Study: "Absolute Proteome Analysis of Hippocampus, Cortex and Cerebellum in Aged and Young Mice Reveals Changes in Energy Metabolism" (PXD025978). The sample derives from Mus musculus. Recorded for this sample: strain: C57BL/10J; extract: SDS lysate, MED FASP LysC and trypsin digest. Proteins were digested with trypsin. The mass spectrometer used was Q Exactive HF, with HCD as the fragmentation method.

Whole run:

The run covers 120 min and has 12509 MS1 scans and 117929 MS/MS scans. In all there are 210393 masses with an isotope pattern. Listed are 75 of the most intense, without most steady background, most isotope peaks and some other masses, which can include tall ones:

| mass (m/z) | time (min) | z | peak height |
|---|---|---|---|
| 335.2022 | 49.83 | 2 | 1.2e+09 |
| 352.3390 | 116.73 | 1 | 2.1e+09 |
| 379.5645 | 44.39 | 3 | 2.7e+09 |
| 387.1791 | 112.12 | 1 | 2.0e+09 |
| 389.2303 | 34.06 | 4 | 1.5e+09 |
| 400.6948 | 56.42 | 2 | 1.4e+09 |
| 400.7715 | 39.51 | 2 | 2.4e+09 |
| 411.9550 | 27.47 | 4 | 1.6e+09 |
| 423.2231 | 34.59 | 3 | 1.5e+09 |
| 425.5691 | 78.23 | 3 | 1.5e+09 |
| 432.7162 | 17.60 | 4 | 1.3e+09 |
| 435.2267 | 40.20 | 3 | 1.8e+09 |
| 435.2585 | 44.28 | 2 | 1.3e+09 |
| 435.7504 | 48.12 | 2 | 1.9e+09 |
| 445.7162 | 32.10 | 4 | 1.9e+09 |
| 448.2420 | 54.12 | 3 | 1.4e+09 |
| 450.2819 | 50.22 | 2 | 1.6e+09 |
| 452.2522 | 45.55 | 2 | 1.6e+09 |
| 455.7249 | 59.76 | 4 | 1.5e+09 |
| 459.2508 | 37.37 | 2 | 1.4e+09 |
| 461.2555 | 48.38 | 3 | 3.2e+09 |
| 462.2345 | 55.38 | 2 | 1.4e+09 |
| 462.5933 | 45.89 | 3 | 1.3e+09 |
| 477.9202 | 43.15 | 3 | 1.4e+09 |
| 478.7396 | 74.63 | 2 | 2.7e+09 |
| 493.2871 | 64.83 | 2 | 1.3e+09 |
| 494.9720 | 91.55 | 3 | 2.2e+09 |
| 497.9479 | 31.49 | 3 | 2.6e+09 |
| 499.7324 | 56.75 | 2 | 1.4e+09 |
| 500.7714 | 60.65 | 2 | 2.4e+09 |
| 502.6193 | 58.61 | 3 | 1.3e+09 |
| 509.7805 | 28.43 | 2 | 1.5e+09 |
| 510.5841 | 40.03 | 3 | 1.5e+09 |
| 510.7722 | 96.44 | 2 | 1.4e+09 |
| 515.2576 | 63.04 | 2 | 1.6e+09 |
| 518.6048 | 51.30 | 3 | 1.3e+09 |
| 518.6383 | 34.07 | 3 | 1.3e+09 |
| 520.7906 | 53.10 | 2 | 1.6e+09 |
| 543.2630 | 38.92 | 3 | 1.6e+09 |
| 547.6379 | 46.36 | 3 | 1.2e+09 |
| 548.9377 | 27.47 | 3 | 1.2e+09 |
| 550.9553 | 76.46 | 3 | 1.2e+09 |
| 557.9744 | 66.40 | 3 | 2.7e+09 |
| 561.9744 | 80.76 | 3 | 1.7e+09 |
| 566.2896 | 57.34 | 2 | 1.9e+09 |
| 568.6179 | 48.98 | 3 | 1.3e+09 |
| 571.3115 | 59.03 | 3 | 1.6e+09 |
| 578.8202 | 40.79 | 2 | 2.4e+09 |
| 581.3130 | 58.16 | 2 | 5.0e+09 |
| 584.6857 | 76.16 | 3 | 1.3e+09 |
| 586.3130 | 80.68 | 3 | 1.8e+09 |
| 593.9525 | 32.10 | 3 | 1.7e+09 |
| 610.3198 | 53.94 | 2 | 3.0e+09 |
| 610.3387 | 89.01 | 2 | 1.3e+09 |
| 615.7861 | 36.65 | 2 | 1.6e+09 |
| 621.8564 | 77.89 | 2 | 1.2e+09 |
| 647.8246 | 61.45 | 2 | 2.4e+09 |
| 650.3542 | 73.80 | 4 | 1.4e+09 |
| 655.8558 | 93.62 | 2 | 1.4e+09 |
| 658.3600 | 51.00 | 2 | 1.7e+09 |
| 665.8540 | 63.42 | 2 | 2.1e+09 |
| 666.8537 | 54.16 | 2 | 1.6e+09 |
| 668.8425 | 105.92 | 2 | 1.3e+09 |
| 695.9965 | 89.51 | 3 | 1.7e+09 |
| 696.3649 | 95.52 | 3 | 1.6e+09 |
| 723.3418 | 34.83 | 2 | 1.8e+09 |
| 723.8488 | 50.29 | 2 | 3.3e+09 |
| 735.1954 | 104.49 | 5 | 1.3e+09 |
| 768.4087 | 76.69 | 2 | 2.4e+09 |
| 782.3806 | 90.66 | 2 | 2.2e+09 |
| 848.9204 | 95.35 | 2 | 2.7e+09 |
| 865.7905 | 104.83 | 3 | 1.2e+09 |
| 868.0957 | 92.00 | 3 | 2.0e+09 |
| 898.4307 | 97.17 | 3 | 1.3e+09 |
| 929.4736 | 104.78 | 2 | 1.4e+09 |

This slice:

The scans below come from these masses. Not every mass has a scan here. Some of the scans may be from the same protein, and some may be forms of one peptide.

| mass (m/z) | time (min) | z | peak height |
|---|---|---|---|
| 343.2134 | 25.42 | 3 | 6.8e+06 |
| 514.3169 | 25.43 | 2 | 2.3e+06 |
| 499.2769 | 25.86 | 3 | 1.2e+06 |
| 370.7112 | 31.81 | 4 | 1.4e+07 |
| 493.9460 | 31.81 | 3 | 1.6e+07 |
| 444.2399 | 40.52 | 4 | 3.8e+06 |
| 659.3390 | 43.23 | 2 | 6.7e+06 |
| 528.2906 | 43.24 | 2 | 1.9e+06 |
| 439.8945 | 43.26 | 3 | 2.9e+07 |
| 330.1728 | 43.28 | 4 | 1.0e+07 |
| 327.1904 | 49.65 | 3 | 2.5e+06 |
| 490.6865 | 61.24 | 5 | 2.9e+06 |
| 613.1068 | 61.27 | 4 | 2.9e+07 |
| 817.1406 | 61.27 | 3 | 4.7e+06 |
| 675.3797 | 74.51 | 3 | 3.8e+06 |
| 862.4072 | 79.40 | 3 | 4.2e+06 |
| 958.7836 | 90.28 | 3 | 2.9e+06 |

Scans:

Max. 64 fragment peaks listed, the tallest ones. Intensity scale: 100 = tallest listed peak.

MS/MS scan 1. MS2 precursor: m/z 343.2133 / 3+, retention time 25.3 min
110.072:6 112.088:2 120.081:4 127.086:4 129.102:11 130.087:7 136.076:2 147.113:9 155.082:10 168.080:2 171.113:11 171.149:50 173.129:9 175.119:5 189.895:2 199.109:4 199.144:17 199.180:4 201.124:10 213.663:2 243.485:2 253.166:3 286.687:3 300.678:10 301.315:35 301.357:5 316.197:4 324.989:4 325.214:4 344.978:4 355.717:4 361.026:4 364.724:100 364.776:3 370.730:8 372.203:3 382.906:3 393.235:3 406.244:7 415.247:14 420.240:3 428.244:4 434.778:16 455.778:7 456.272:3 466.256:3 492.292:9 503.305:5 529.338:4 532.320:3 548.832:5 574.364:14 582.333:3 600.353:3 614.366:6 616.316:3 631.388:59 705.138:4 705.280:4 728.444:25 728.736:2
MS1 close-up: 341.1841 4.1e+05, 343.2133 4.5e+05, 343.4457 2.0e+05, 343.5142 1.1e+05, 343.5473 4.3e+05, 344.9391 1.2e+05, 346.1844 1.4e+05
Matched peaks:
| m/z | ion |
|---|---|
| 147.113 | y1 +K |
| 574.364 | y5 |
| 631.388 | y6 +G |
| 316.197 | y6++ |
| 728.444 | y7 +P |
| 364.724 | y7++ |
| 243.485 | y7+++ |
| 415.247 | y8++ +T |
| 199.144 | b2 +VV |
| 129.102 | y1-H2O |
| 130.087 | y1-NH3 |
| 614.366 | y6-NH3 |
| 355.717 | y7-H2O++ |
| 406.244 | y8-H2O++ |
| 455.778 | y9-H2O++ |
| 456.272 | y9-NH3++ |
| 171.149 | a2 |
| 127.086 | internal-PG-CO |
| 155.082 | internal-PG |
| 171.113 | internal-TP-CO |
| 173.129 | internal-VT-CO |
| 199.109 | internal-TP |
| 201.124 | internal-VT |
| 582.333 | internal-PGASRL |
| 112.088 | immonium R-NH3 |
Call: VVTPGASRLK
Reliability: very strong
From: SRC kinase signaling inhibitor 1 (Srcin1, A0A571BDG0)

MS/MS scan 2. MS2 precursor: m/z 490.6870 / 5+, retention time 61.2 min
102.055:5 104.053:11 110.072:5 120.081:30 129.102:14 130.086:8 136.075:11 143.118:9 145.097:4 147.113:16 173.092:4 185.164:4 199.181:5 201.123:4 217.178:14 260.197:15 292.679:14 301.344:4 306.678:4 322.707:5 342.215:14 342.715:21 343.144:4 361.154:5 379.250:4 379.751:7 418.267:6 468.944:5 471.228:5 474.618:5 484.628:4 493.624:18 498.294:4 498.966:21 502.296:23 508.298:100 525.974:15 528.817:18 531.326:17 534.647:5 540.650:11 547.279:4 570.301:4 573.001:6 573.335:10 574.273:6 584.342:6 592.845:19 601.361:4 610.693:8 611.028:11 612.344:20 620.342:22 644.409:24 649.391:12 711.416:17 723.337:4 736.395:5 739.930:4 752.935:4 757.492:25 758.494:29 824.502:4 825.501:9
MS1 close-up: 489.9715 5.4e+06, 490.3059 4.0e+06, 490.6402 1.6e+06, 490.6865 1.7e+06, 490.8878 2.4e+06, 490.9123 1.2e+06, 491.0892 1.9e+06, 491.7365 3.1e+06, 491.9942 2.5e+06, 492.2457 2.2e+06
Matched peaks:
| m/z | ion |
|---|---|
| 147.113 | y1 +K |
| 260.197 | y2 +I |
| 418.267 | y4 +SA |
| 620.342 | y6 +MA |
| 342.215 | b6++ |
| 711.416 | b13++ |
| 474.618 | b13+++ |
| 508.298 | b14+++ +T |
| 540.650 | b15+++ +P |
| 573.001 | b16+++ +P |
| 610.693 | b17+++ +I |
| 129.102 | y1-H2O |
| 130.086 | y1-NH3 |
| 201.123 | y4-NH3++ |
| 752.935 | b14-H2O++ |
| 361.154 | internal-MASA |
| 102.055 | immonium E |
| 104.053 | immonium M |
| 573.335 | b16+++ isotope |
| 611.028 | b17+++ isotope |
Call: LRRAVSEVVRPASTPPIMASAIK
Reliability: strong
From: SRC kinase signaling inhibitor 1 (Srcin1, A0A571BDG0)

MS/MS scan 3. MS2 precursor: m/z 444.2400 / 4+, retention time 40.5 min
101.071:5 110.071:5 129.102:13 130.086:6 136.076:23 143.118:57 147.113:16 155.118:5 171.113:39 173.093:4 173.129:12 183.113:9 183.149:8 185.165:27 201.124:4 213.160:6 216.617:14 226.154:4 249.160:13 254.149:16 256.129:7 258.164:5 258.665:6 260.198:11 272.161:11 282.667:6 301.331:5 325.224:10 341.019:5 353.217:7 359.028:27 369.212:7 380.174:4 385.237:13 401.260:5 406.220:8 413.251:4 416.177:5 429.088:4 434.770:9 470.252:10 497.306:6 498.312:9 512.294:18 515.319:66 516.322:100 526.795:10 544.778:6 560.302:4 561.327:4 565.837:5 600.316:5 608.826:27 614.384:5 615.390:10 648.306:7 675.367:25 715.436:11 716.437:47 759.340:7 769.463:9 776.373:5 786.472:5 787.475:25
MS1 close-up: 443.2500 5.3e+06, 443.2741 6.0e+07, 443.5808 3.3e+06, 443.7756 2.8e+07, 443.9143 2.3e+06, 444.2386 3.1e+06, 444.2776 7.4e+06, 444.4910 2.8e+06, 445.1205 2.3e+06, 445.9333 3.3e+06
Matched peaks:
| m/z | ion |
|---|---|
| 147.113 | y1 +K |
| 648.306 | y5 |
| 776.373 | y6 +Q |
| 512.294 | b4 |
| 129.102 | y1-H2O |
| 130.086 | y1-NH3 |
| 759.340 | y6-NH3 |
| 380.174 | y6-NH3++ |
| 101.071 | immonium Q |
| 110.071 | immonium H |
| 136.076 | immonium Y |
Call: LRNQPIYIQYSNHK
Reliability: moderate
From: Polypyrimidine tract-binding protein 2 (Ptbp2, Q91Z31), if the peptide is right

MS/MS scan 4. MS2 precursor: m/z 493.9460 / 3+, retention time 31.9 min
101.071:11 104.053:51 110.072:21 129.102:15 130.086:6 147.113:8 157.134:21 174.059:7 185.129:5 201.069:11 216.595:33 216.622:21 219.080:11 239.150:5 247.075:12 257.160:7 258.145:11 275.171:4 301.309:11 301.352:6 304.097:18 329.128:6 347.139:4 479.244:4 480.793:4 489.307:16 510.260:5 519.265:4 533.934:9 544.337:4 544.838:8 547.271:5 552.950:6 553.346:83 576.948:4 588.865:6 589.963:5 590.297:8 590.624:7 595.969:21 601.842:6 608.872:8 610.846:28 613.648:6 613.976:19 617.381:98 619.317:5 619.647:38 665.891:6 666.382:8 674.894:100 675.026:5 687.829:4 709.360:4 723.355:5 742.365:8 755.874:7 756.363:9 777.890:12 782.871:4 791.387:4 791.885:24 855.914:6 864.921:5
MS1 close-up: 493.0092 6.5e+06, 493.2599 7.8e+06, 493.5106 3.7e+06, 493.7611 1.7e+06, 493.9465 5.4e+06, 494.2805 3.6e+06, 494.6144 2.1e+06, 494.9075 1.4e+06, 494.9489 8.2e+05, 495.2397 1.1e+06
Matched peaks:
| m/z | ion |
|---|---|
| 147.113 | y1 +K |
| 588.865 | y10++ |
| 617.381 | y11++ +G |
| 674.894 | y12++ +D |
| 247.075 | b2 +MD |
| 304.097 | b3 +G |
| 129.102 | y1-H2O |
| 130.086 | y1-NH3 |
| 544.838 | y9-NH3++ |
| 608.872 | y11-NH3++ |
| 665.891 | y12-H2O++ |
| 666.382 | y12-NH3++ |
| 219.080 | a2 |
| 553.346 | internal-PSRVL |
| 104.053 | immonium M |
| 110.072 | immonium H |
Call: MDGAPSRVLHIRK
Reliability: strong
From: Polypyrimidine tract-binding protein 2 (Ptbp2, Q91Z31)

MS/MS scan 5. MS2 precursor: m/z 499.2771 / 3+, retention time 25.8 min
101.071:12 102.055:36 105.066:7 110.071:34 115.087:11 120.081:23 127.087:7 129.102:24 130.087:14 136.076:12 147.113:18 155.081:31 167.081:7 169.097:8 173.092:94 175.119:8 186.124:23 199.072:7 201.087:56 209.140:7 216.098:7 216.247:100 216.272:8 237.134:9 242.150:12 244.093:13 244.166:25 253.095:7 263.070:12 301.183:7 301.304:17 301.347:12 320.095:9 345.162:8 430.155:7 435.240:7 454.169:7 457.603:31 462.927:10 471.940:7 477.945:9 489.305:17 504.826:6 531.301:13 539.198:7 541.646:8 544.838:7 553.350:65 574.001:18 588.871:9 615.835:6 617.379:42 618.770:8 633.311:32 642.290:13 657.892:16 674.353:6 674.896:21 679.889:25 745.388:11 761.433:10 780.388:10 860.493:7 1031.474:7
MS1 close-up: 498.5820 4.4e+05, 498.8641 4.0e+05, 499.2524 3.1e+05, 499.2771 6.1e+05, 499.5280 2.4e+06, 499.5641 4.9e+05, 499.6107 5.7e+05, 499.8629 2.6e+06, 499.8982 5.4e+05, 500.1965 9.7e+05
Compared with scan 4, the neutral mass is about 15.99 Da heavier. Recurring here: scan 4's y1, y10++, y11++ and y12++. Shifted by that mass: that scan's b2 to 263.070, b3 to 320.095.
Matched peaks:
| m/z | ion |
|---|---|
| 147.113 | y1 +K |
| 504.826 | y8++ |
| 588.871 | y10++ +AP |
| 617.379 | y11++ +G |
| 674.896 | y12++ +D |
| 263.070 | b2 +M[+15.9949]D |
| 320.095 | b3 +G |
| 129.102 | y1-H2O |
| 130.087 | y1-NH3 |
| 544.838 | y9-NH3++ |
| 199.072 | b2-CH4SO |
| 477.945 | p-CH4SO+++ |
| 244.093 | internal-DGA |
| 553.350 | internal-PSRVL |
| 110.071 | immonium H |
Call: M[+15.9949]DGAPSRVLHIRK
Reliability: very strong
From: Polypyrimidine tract-binding protein 2 (Ptbp2, Q91Z31)

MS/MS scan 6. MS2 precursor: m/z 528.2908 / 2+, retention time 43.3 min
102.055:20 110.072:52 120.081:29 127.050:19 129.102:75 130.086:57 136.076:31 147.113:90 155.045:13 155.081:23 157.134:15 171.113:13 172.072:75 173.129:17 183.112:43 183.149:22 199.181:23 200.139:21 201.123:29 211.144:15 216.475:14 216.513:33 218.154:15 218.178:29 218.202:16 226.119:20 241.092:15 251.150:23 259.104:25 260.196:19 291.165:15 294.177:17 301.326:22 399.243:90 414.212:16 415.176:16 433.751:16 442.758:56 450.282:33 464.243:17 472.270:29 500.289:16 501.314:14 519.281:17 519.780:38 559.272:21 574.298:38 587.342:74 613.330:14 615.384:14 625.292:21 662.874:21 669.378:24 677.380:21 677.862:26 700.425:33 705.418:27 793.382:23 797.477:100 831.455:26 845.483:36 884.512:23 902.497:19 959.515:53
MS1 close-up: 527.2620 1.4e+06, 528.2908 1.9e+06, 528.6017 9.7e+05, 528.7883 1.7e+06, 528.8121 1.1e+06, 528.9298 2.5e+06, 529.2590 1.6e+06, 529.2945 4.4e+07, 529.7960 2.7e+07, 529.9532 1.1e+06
Matched peaks:
| m/z | ion |
|---|---|
| 147.113 | y1 +K |
| 450.282 | y3 +RF |
| 587.342 | y4 +H |
| 700.425 | y5 +L |
| 797.477 | y6 +P |
| 399.243 | y6++ |
| 884.512 | y7 +S |
| 442.758 | y7++ |
| 172.072 | b2 +GN |
| 259.104 | b3 +S |
| 129.102 | y1-H2O |
| 130.086 | y1-NH3 |
| 433.751 | y7-H2O++ |
| 155.045 | b2-NH3 |
| 241.092 | b3-H2O |
| 519.281 | p-H2O++ |
| 519.780 | p-NH3++ |
| 183.149 | internal-PL-CO |
| 211.144 | internal-PL |
| 251.150 | internal-LH |
| 110.072 | immonium H |
| 120.081 | immonium F |
Call: GNSPLHRFK
Reliability: very strong
From: Polypyrimidine tract-binding protein 2 (Ptbp2, Q91Z31)

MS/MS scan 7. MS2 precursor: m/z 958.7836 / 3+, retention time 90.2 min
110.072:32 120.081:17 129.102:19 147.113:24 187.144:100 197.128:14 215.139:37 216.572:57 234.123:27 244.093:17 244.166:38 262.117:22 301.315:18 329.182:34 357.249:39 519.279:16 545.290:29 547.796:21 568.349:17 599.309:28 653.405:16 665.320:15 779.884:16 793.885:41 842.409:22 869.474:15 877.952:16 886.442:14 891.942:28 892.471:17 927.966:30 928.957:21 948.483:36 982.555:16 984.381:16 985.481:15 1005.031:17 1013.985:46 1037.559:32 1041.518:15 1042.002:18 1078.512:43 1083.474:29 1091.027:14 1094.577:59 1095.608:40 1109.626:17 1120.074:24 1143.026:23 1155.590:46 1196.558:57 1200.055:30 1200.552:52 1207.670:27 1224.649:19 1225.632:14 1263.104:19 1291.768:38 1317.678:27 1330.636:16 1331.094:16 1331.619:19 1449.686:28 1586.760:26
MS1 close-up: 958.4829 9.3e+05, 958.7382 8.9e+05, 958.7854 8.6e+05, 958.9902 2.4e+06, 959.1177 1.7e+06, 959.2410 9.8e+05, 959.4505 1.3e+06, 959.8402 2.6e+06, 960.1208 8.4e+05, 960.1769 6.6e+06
Matched peaks:
| m/z | ion |
|---|---|
| 147.113 | y1 +K |
| 357.249 | y3 +PL |
| 653.405 | y6 +PAQ |
| 1109.626 | y9 +NWR |
| 1224.649 | y10 +D |
| 927.966 | y16++ |
| 985.481 | y17++ +D |
| 1013.985 | y18++ +G |
| 1078.512 | y19++ +E |
| 1143.026 | y20++ +E |
| 1200.055 | y21++ +N |
| 215.139 | b2 +TL |
| 329.182 | b3 +N |
| 129.102 | y1-H2O |
| 197.128 | b2-H2O |
| 187.144 | a2 |
| 244.093 | internal-GDA |
| 120.081 | immonium F |
| 1200.552 | y21++ isotope |
Call: TLNFNEEGDAEEAMVDNWRPAQPLK
Reliability: very strong
From: Carbonic anhydrase 2 (Ca2, P00920)
Looks chimeric with: YRYQDEEVLPPEHISPQVTNEVLGPELVHVSEK, 4+, precursor 958.48. Ions: y9 1037.559, b8 1083.474, b9 1196.558, y11 1207.670

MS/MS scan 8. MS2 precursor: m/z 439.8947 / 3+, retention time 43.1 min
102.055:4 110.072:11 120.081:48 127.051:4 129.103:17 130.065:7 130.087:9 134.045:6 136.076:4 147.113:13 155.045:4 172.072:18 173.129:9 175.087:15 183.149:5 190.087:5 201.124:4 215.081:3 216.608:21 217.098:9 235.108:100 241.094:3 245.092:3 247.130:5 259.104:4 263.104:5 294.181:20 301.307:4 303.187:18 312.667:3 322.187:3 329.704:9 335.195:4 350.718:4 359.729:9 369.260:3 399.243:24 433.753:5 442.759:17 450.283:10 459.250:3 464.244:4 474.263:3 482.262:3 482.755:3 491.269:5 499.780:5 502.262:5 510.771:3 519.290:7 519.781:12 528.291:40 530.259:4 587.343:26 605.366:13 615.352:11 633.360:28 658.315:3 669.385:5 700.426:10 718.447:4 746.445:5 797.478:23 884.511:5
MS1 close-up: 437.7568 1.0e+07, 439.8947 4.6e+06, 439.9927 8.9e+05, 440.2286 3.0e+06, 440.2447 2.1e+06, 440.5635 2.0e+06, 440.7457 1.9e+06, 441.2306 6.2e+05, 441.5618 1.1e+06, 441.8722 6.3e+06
Relative to scan 6, this peptide measures about 262.10 Da heavier. The two peak together, so the shorter may have broken off the longer in the ion source. Recurring here: scan 6's y1, y3, y4, y5, y6, y6++, y7 and y7++.
Matched peaks:
| m/z | ion |
|---|---|
| 147.113 | y1 +K |
| 294.181 | y2 +F |
| 450.283 | y3 +R |
| 587.343 | y4 +H |
| 700.426 | y5 +L |
| 350.718 | y5++ |
| 797.478 | y6 +P |
| 399.243 | y6++ |
| 884.511 | y7 +S |
| 442.759 | y7++ |
| 499.780 | y8++ +N |
| 528.291 | y9++ +G |
| 263.104 | b2 +DF |
| 129.103 | y1-H2O |
| 130.087 | y1-NH3 |
| 433.753 | y7-H2O++ |
| 491.269 | y8-NH3++ |
| 519.290 | y9-H2O++ |
| 519.781 | y9-NH3++ |
| 245.092 | b2-H2O |
| 235.108 | a2 |
| 172.072 | internal-GN |
| 241.094 | internal-GNS-H2O |
| 259.104 | internal-GNS |
| 110.072 | immonium H |
| 120.081 | immonium F |
Call: DFGNSPLHRFK
Reliability: very strong
From: Polypyrimidine tract-binding protein 2 (Ptbp2, Q91Z31)

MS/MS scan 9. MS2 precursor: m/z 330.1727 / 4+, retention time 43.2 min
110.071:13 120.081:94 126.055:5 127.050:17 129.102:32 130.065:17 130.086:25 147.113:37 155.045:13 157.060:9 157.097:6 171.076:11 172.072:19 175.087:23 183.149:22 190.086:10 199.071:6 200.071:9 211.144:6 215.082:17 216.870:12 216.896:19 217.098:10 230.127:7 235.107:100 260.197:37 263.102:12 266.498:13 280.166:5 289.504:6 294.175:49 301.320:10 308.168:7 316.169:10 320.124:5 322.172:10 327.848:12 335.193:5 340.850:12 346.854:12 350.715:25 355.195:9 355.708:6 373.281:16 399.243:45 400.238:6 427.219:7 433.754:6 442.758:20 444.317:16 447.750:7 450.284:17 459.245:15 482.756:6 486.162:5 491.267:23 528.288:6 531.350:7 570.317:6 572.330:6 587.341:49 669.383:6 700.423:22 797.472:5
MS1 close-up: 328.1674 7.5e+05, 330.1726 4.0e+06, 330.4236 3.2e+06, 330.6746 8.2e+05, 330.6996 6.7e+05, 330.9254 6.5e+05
Same neutral mass as scan 8, in a different charge state and at about the same time. The peaks in common include scan 8's y3, y4, y5, y5++, y6, y6++, y7++ and y9++.
Matched peaks:
| m/z | ion |
|---|---|
| 147.113 | y1 +K |
| 450.284 | y3 +RF |
| 587.341 | y4 +H |
| 294.175 | y4++ |
| 700.423 | y5 +L |
| 350.715 | y5++ |
| 797.472 | y6 +P |
| 399.243 | y6++ |
| 266.498 | y6+++ |
| 442.758 | y7++ +S |
| 528.288 | y9++ +GN |
| 263.102 | b2 +DF |
| 320.124 | b3 +G |
| 129.102 | y1-H2O |
| 130.086 | y1-NH3 |
| 570.317 | y4-NH3 |
| 433.754 | y7-H2O++ |
| 491.267 | y8-NH3++ |
| 235.107 | a2 |
| 172.072 | internal-GN |
| 183.149 | internal-PL-CO |
| 211.144 | internal-PL |
| 110.071 | immonium H |
| 120.081 | immonium F |
Call: DFGNSPLHRFK
Reliability: very strong
From: Polypyrimidine tract-binding protein 2 (Ptbp2, Q91Z31)

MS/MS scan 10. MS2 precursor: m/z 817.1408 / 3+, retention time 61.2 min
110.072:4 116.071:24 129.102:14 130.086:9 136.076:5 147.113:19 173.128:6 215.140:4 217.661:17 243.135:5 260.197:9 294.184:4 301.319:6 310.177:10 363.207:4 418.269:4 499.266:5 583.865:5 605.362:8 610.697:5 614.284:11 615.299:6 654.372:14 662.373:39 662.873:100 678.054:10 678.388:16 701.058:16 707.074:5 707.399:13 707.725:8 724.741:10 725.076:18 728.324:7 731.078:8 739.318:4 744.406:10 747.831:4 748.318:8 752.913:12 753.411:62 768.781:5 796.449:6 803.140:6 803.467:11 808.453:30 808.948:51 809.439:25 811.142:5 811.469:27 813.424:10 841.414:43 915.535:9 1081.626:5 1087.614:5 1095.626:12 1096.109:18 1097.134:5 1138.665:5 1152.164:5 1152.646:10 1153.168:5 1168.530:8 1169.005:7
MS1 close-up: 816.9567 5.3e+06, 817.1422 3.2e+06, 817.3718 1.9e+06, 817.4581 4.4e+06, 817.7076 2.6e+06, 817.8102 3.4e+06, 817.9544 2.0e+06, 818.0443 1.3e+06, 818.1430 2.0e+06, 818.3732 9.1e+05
The same neutral mass as scan 2, at another charge and at about the same time. The peaks in common include scan 2's y1, y2 and y4.
Matched peaks:
| m/z | ion |
|---|---|
| 147.113 | y1 +K |
| 260.197 | y2 +I |
| 418.269 | y4 +SA |
| 583.865 | b10++ |
| 915.535 | b17++ |
| 1095.626 | b21++ |
| 1152.164 | b22++ +I |
| 129.102 | y1-H2O |
| 130.086 | y1-NH3 |
| 1081.626 | y21-H2O++ |
| 811.142 | p-H2O+++ |
| 811.469 | p-NH3+++ |
Call: LRRAVSEVVRPASTPPIMASAIK
Reliability: weak
From: SRC kinase signaling inhibitor 1 (Srcin1, A0A571BDG0), if the peptide is right

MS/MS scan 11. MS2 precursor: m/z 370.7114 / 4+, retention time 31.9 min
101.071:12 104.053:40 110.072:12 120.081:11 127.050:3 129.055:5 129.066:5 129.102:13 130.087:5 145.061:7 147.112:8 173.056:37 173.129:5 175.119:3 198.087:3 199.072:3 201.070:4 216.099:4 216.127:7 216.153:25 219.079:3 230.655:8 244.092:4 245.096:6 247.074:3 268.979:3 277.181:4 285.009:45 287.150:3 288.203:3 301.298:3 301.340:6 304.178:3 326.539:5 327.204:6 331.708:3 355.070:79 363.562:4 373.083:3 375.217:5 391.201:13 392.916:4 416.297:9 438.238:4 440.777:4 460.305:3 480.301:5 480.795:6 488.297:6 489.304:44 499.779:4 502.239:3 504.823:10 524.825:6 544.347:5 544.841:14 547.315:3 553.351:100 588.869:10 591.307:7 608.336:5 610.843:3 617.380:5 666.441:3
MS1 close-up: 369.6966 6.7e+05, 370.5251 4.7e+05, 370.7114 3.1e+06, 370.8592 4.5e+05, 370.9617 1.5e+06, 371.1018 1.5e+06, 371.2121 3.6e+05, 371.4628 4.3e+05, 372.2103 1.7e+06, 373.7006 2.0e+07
Same neutral mass as scan 4, at another charge and at about the same time. Recurring here: scan 4's b2, y1, y10++ and y11++.
Matched peaks:
| m/z | ion |
|---|---|
| 147.112 | y1 +K |
| 416.297 | y3 +IR |
| 553.351 | y4 +H |
| 277.181 | y4++ |
| 666.441 | y5 +L |
| 504.823 | y8++ +SRV |
| 588.869 | y10++ +AP |
| 392.916 | y10+++ |
| 617.380 | y11++ +G |
| 247.074 | b2 +MD |
| 129.102 | y1-H2O |
| 130.087 | y1-NH3 |
| 544.347 | y9-H2O++ |
| 544.841 | y9-NH3++ |
| 219.079 | a2 |
| 244.092 | internal-DGA |
| 104.053 | immonium M |
| 110.072 | immonium H |
Call: MDGAPSRVLHIRK
Reliability: very strong
From: Polypyrimidine tract-binding protein 2 (Ptbp2, Q91Z31)

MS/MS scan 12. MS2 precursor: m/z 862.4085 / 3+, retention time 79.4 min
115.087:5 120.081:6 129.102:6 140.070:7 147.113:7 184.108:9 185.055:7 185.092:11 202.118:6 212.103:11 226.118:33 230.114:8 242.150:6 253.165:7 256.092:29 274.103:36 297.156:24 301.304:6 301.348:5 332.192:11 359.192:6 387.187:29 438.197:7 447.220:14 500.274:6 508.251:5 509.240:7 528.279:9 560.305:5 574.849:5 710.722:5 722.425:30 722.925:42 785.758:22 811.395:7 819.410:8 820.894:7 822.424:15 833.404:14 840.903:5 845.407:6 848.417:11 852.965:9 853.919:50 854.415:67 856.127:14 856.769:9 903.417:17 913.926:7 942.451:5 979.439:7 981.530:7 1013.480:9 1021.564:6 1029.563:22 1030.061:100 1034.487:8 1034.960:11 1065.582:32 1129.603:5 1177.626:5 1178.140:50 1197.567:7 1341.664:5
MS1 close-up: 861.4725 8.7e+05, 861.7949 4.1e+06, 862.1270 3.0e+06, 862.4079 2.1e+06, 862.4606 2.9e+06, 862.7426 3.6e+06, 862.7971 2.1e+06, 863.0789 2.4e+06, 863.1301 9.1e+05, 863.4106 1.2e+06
Matched peaks:
| m/z | ion |
|---|---|
| 147.113 | y1 +K |
| 332.192 | y3 +GQ |
| 447.220 | y4 +N[+0.9840] |
| 560.305 | y5 +L |
| 811.395 | y7 +NH |
| 942.451 | y8 +M |
| 1013.480 | y9 +A |
| 1341.664 | y12 +SQL |
| 820.894 | y15++ +GNQ |
| 913.926 | y17++ +AD |
| 979.439 | y18++ +M |
| 274.103 | b3 +DSA |
| 387.187 | b4 +L |
| 500.274 | b5 +I |
| 129.102 | y1-H2O |
| 1034.487 | y19-H2O++ |
| 1034.960 | y19-NH3++ |
| 185.055 | b2-H2O |
| 256.092 | b3-H2O |
| 359.192 | a4 |
Call: DSALIQMADGNQSQLAMNHLN[+0.9840]GQK
Reliability: very strong
From: Polypyrimidine tract-binding protein 2 (Ptbp2, Q91Z31)

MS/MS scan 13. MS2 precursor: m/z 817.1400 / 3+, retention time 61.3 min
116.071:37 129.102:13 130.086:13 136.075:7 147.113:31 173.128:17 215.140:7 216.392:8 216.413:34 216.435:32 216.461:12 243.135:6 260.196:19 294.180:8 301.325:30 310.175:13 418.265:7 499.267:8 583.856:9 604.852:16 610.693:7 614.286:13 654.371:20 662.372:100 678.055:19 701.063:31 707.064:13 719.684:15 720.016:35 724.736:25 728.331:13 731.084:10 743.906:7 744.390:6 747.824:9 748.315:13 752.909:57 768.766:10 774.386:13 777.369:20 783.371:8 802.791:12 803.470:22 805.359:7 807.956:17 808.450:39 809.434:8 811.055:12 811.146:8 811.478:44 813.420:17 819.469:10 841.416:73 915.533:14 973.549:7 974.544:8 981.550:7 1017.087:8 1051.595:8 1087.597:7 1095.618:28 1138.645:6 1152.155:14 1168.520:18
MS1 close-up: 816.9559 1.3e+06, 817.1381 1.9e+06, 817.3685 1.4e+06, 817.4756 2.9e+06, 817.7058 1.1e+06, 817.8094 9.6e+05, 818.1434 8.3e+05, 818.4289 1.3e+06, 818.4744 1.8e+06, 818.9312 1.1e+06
Same neutral mass as scan 2, at another charge and at about the same time. The peaks in common include scan 2's y1, y2 and y4.
Matched peaks:
| m/z | ion |
|---|---|
| 147.113 | y1 +K |
| 260.196 | y2 +I |
| 418.265 | y4 +SA |
| 819.469 | y16++ |
| 583.856 | b10++ |
| 915.533 | b17++ |
| 1095.618 | b21++ |
| 1152.155 | b22++ +I |
| 129.102 | y1-H2O |
| 130.086 | y1-NH3 |
| 1051.595 | b20-NH3++ |
| 811.146 | p-H2O+++ |
| 811.478 | p-NH3+++ |
Call: LRRAVSEVVRPASTPPIMASAIK
Reliability: strong
From: SRC kinase signaling inhibitor 1 (Srcin1, A0A571BDG0)

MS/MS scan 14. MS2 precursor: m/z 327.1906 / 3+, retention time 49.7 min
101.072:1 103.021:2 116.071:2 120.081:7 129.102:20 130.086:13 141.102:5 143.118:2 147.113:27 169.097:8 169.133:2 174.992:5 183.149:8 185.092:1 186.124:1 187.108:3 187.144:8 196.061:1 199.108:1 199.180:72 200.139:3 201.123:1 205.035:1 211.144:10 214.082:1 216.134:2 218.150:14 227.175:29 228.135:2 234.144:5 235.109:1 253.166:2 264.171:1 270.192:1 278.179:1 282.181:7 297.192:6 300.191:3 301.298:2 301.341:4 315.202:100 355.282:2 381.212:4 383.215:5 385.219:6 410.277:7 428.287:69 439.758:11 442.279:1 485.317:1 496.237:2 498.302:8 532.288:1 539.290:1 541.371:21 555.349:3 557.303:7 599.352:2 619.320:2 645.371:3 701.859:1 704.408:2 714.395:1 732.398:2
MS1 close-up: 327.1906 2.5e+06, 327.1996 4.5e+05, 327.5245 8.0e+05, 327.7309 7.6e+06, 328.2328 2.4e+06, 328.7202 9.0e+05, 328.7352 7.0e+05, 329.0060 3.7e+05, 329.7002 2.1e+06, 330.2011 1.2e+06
Matched peaks:
| m/z | ion |
|---|---|
| 147.113 | y1 +K |
| 234.144 | y2 +S |
| 381.212 | y3 +F |
| 496.237 | y4 +D |
| 383.215 | y6++ +RI |
| 439.758 | y7++ +L |
| 186.124 | b3++ +TLR |
| 599.352 | b5 +ID |
| 129.102 | y1-H2O |
| 130.086 | y1-NH3 |
| 216.134 | y2-H2O |
| 187.144 | a2 |
| 120.081 | immonium F |
Call: TLRIDFSK
Reliability: very strong
From: Polypyrimidine tract-binding protein 2 (Ptbp2, Q91Z31) (or a close relative)

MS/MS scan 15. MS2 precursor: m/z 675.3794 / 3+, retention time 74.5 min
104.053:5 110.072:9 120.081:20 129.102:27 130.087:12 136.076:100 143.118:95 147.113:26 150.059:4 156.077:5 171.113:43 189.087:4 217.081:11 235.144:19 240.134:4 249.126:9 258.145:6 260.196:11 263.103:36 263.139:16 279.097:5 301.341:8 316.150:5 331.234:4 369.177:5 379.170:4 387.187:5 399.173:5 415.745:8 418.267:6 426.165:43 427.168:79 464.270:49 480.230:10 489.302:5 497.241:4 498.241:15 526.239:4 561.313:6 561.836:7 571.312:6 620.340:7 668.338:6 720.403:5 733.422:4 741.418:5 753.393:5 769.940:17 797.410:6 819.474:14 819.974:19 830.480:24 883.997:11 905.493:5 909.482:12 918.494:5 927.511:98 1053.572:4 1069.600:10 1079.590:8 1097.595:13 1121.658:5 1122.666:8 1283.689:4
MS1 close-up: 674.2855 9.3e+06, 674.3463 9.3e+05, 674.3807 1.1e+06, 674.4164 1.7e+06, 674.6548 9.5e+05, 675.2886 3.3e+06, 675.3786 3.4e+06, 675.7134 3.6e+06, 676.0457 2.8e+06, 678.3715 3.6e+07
Against scan 13, this peptide measures about 425.28 Da lighter. Recurring here: scan 13's y1, y2, y4 and y16++.
Matched peaks:
| m/z | ion |
|---|---|
| 147.113 | y1 +K |
| 260.196 | y2 +I |
| 331.234 | y3 +A |
| 418.267 | y4 +S |
| 489.302 | y5 +A |
| 620.340 | y6 +M |
| 733.422 | y7 +I |
| 830.480 | y8 +P |
| 415.745 | y8++ |
| 464.270 | y9++ +P |
| 1283.689 | y13 |
| 720.403 | y14++ +R |
| 769.940 | y15++ +V |
| 819.474 | y16++ +V |
| 883.997 | y17++ +E |
| 927.511 | y18++ +S |
| 171.113 | b2 +AV |
| 258.145 | b3 +S |
| 387.187 | b4 +E |
| 741.418 | b7 +VVR |
| 1097.595 | b11 |
| 129.102 | y1-H2O |
| 130.087 | y1-NH3 |
| 240.134 | b3-H2O |
| 369.177 | b4-H2O |
| 1079.590 | b11-H2O |
| 143.118 | a2 |
| 1069.600 | a11 |
| 189.087 | internal-ST |
| 217.081 | internal-SE |
| 316.150 | internal-VSE |
| 104.053 | immonium M |
| 819.974 | y16++ isotope |
Call: AVSEVVRPASTPPIMASAIK
Reliability: very strong
From: SRC kinase signaling inhibitor 1 (Srcin1, A0A571BDG0)

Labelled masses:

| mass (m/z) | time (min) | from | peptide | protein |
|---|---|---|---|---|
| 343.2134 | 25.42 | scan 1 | VVTPGASRLK | Srcin1 |
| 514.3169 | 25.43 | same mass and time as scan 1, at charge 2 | VVTPGASRLK | Srcin1 |
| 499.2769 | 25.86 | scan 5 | M[+15.9949]DGAPSRVLHIRK | Ptbp2 |
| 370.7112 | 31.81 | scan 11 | MDGAPSRVLHIRK | Ptbp2 |
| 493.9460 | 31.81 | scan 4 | MDGAPSRVLHIRK | Ptbp2 |
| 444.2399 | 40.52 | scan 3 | LRNQPIYIQYSNHK (uncertain) | Ptbp2, if the peptide is right |
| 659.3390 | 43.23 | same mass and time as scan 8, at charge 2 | DFGNSPLHRFK | Ptbp2 |
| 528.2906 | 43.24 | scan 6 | GNSPLHRFK | Ptbp2 |
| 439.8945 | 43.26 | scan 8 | DFGNSPLHRFK | Ptbp2 |
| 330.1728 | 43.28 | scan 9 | DFGNSPLHRFK | Ptbp2 |
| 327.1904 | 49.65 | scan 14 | TLRIDFSK | Ptbp2 (or a close relative) |
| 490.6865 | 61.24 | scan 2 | LRRAVSEVVRPASTPPIMASAIK | Srcin1 |
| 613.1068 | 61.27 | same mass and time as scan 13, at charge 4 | LRRAVSEVVRPASTPPIMASAIK | Srcin1 |
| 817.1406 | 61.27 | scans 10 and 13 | LRRAVSEVVRPASTPPIMASAIK | Srcin1 |
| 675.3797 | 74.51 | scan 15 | AVSEVVRPASTPPIMASAIK | Srcin1 |
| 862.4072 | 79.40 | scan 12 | DSALIQMADGNQSQLAMNHLN[+0.9840]GQK | Ptbp2 |
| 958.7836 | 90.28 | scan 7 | TLNFNEEGDAEEAMVDNWRPAQPLK | Ca2 |

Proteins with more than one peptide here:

- Scans 1, 2, 13 and 15: 3 peptides of SRC kinase signaling inhibitor 1 (Srcin1, A0A571BDG0). These scans cover residues 1056-1078 and 1143-1152 of its 1225 residues. Scan 10 may belong here too.
- Scans 4, 5, 6, 8, 9, 11, 12 and 14: 5 peptides of Polypyrimidine tract-binding protein 2 (Ptbp2, Q91Z31). These scans cover residues 53-65, 249-256, 376-399 and 430-440 of its 531 residues. 1 of the peptides could also come from a close relative. Scan 3 may belong here too.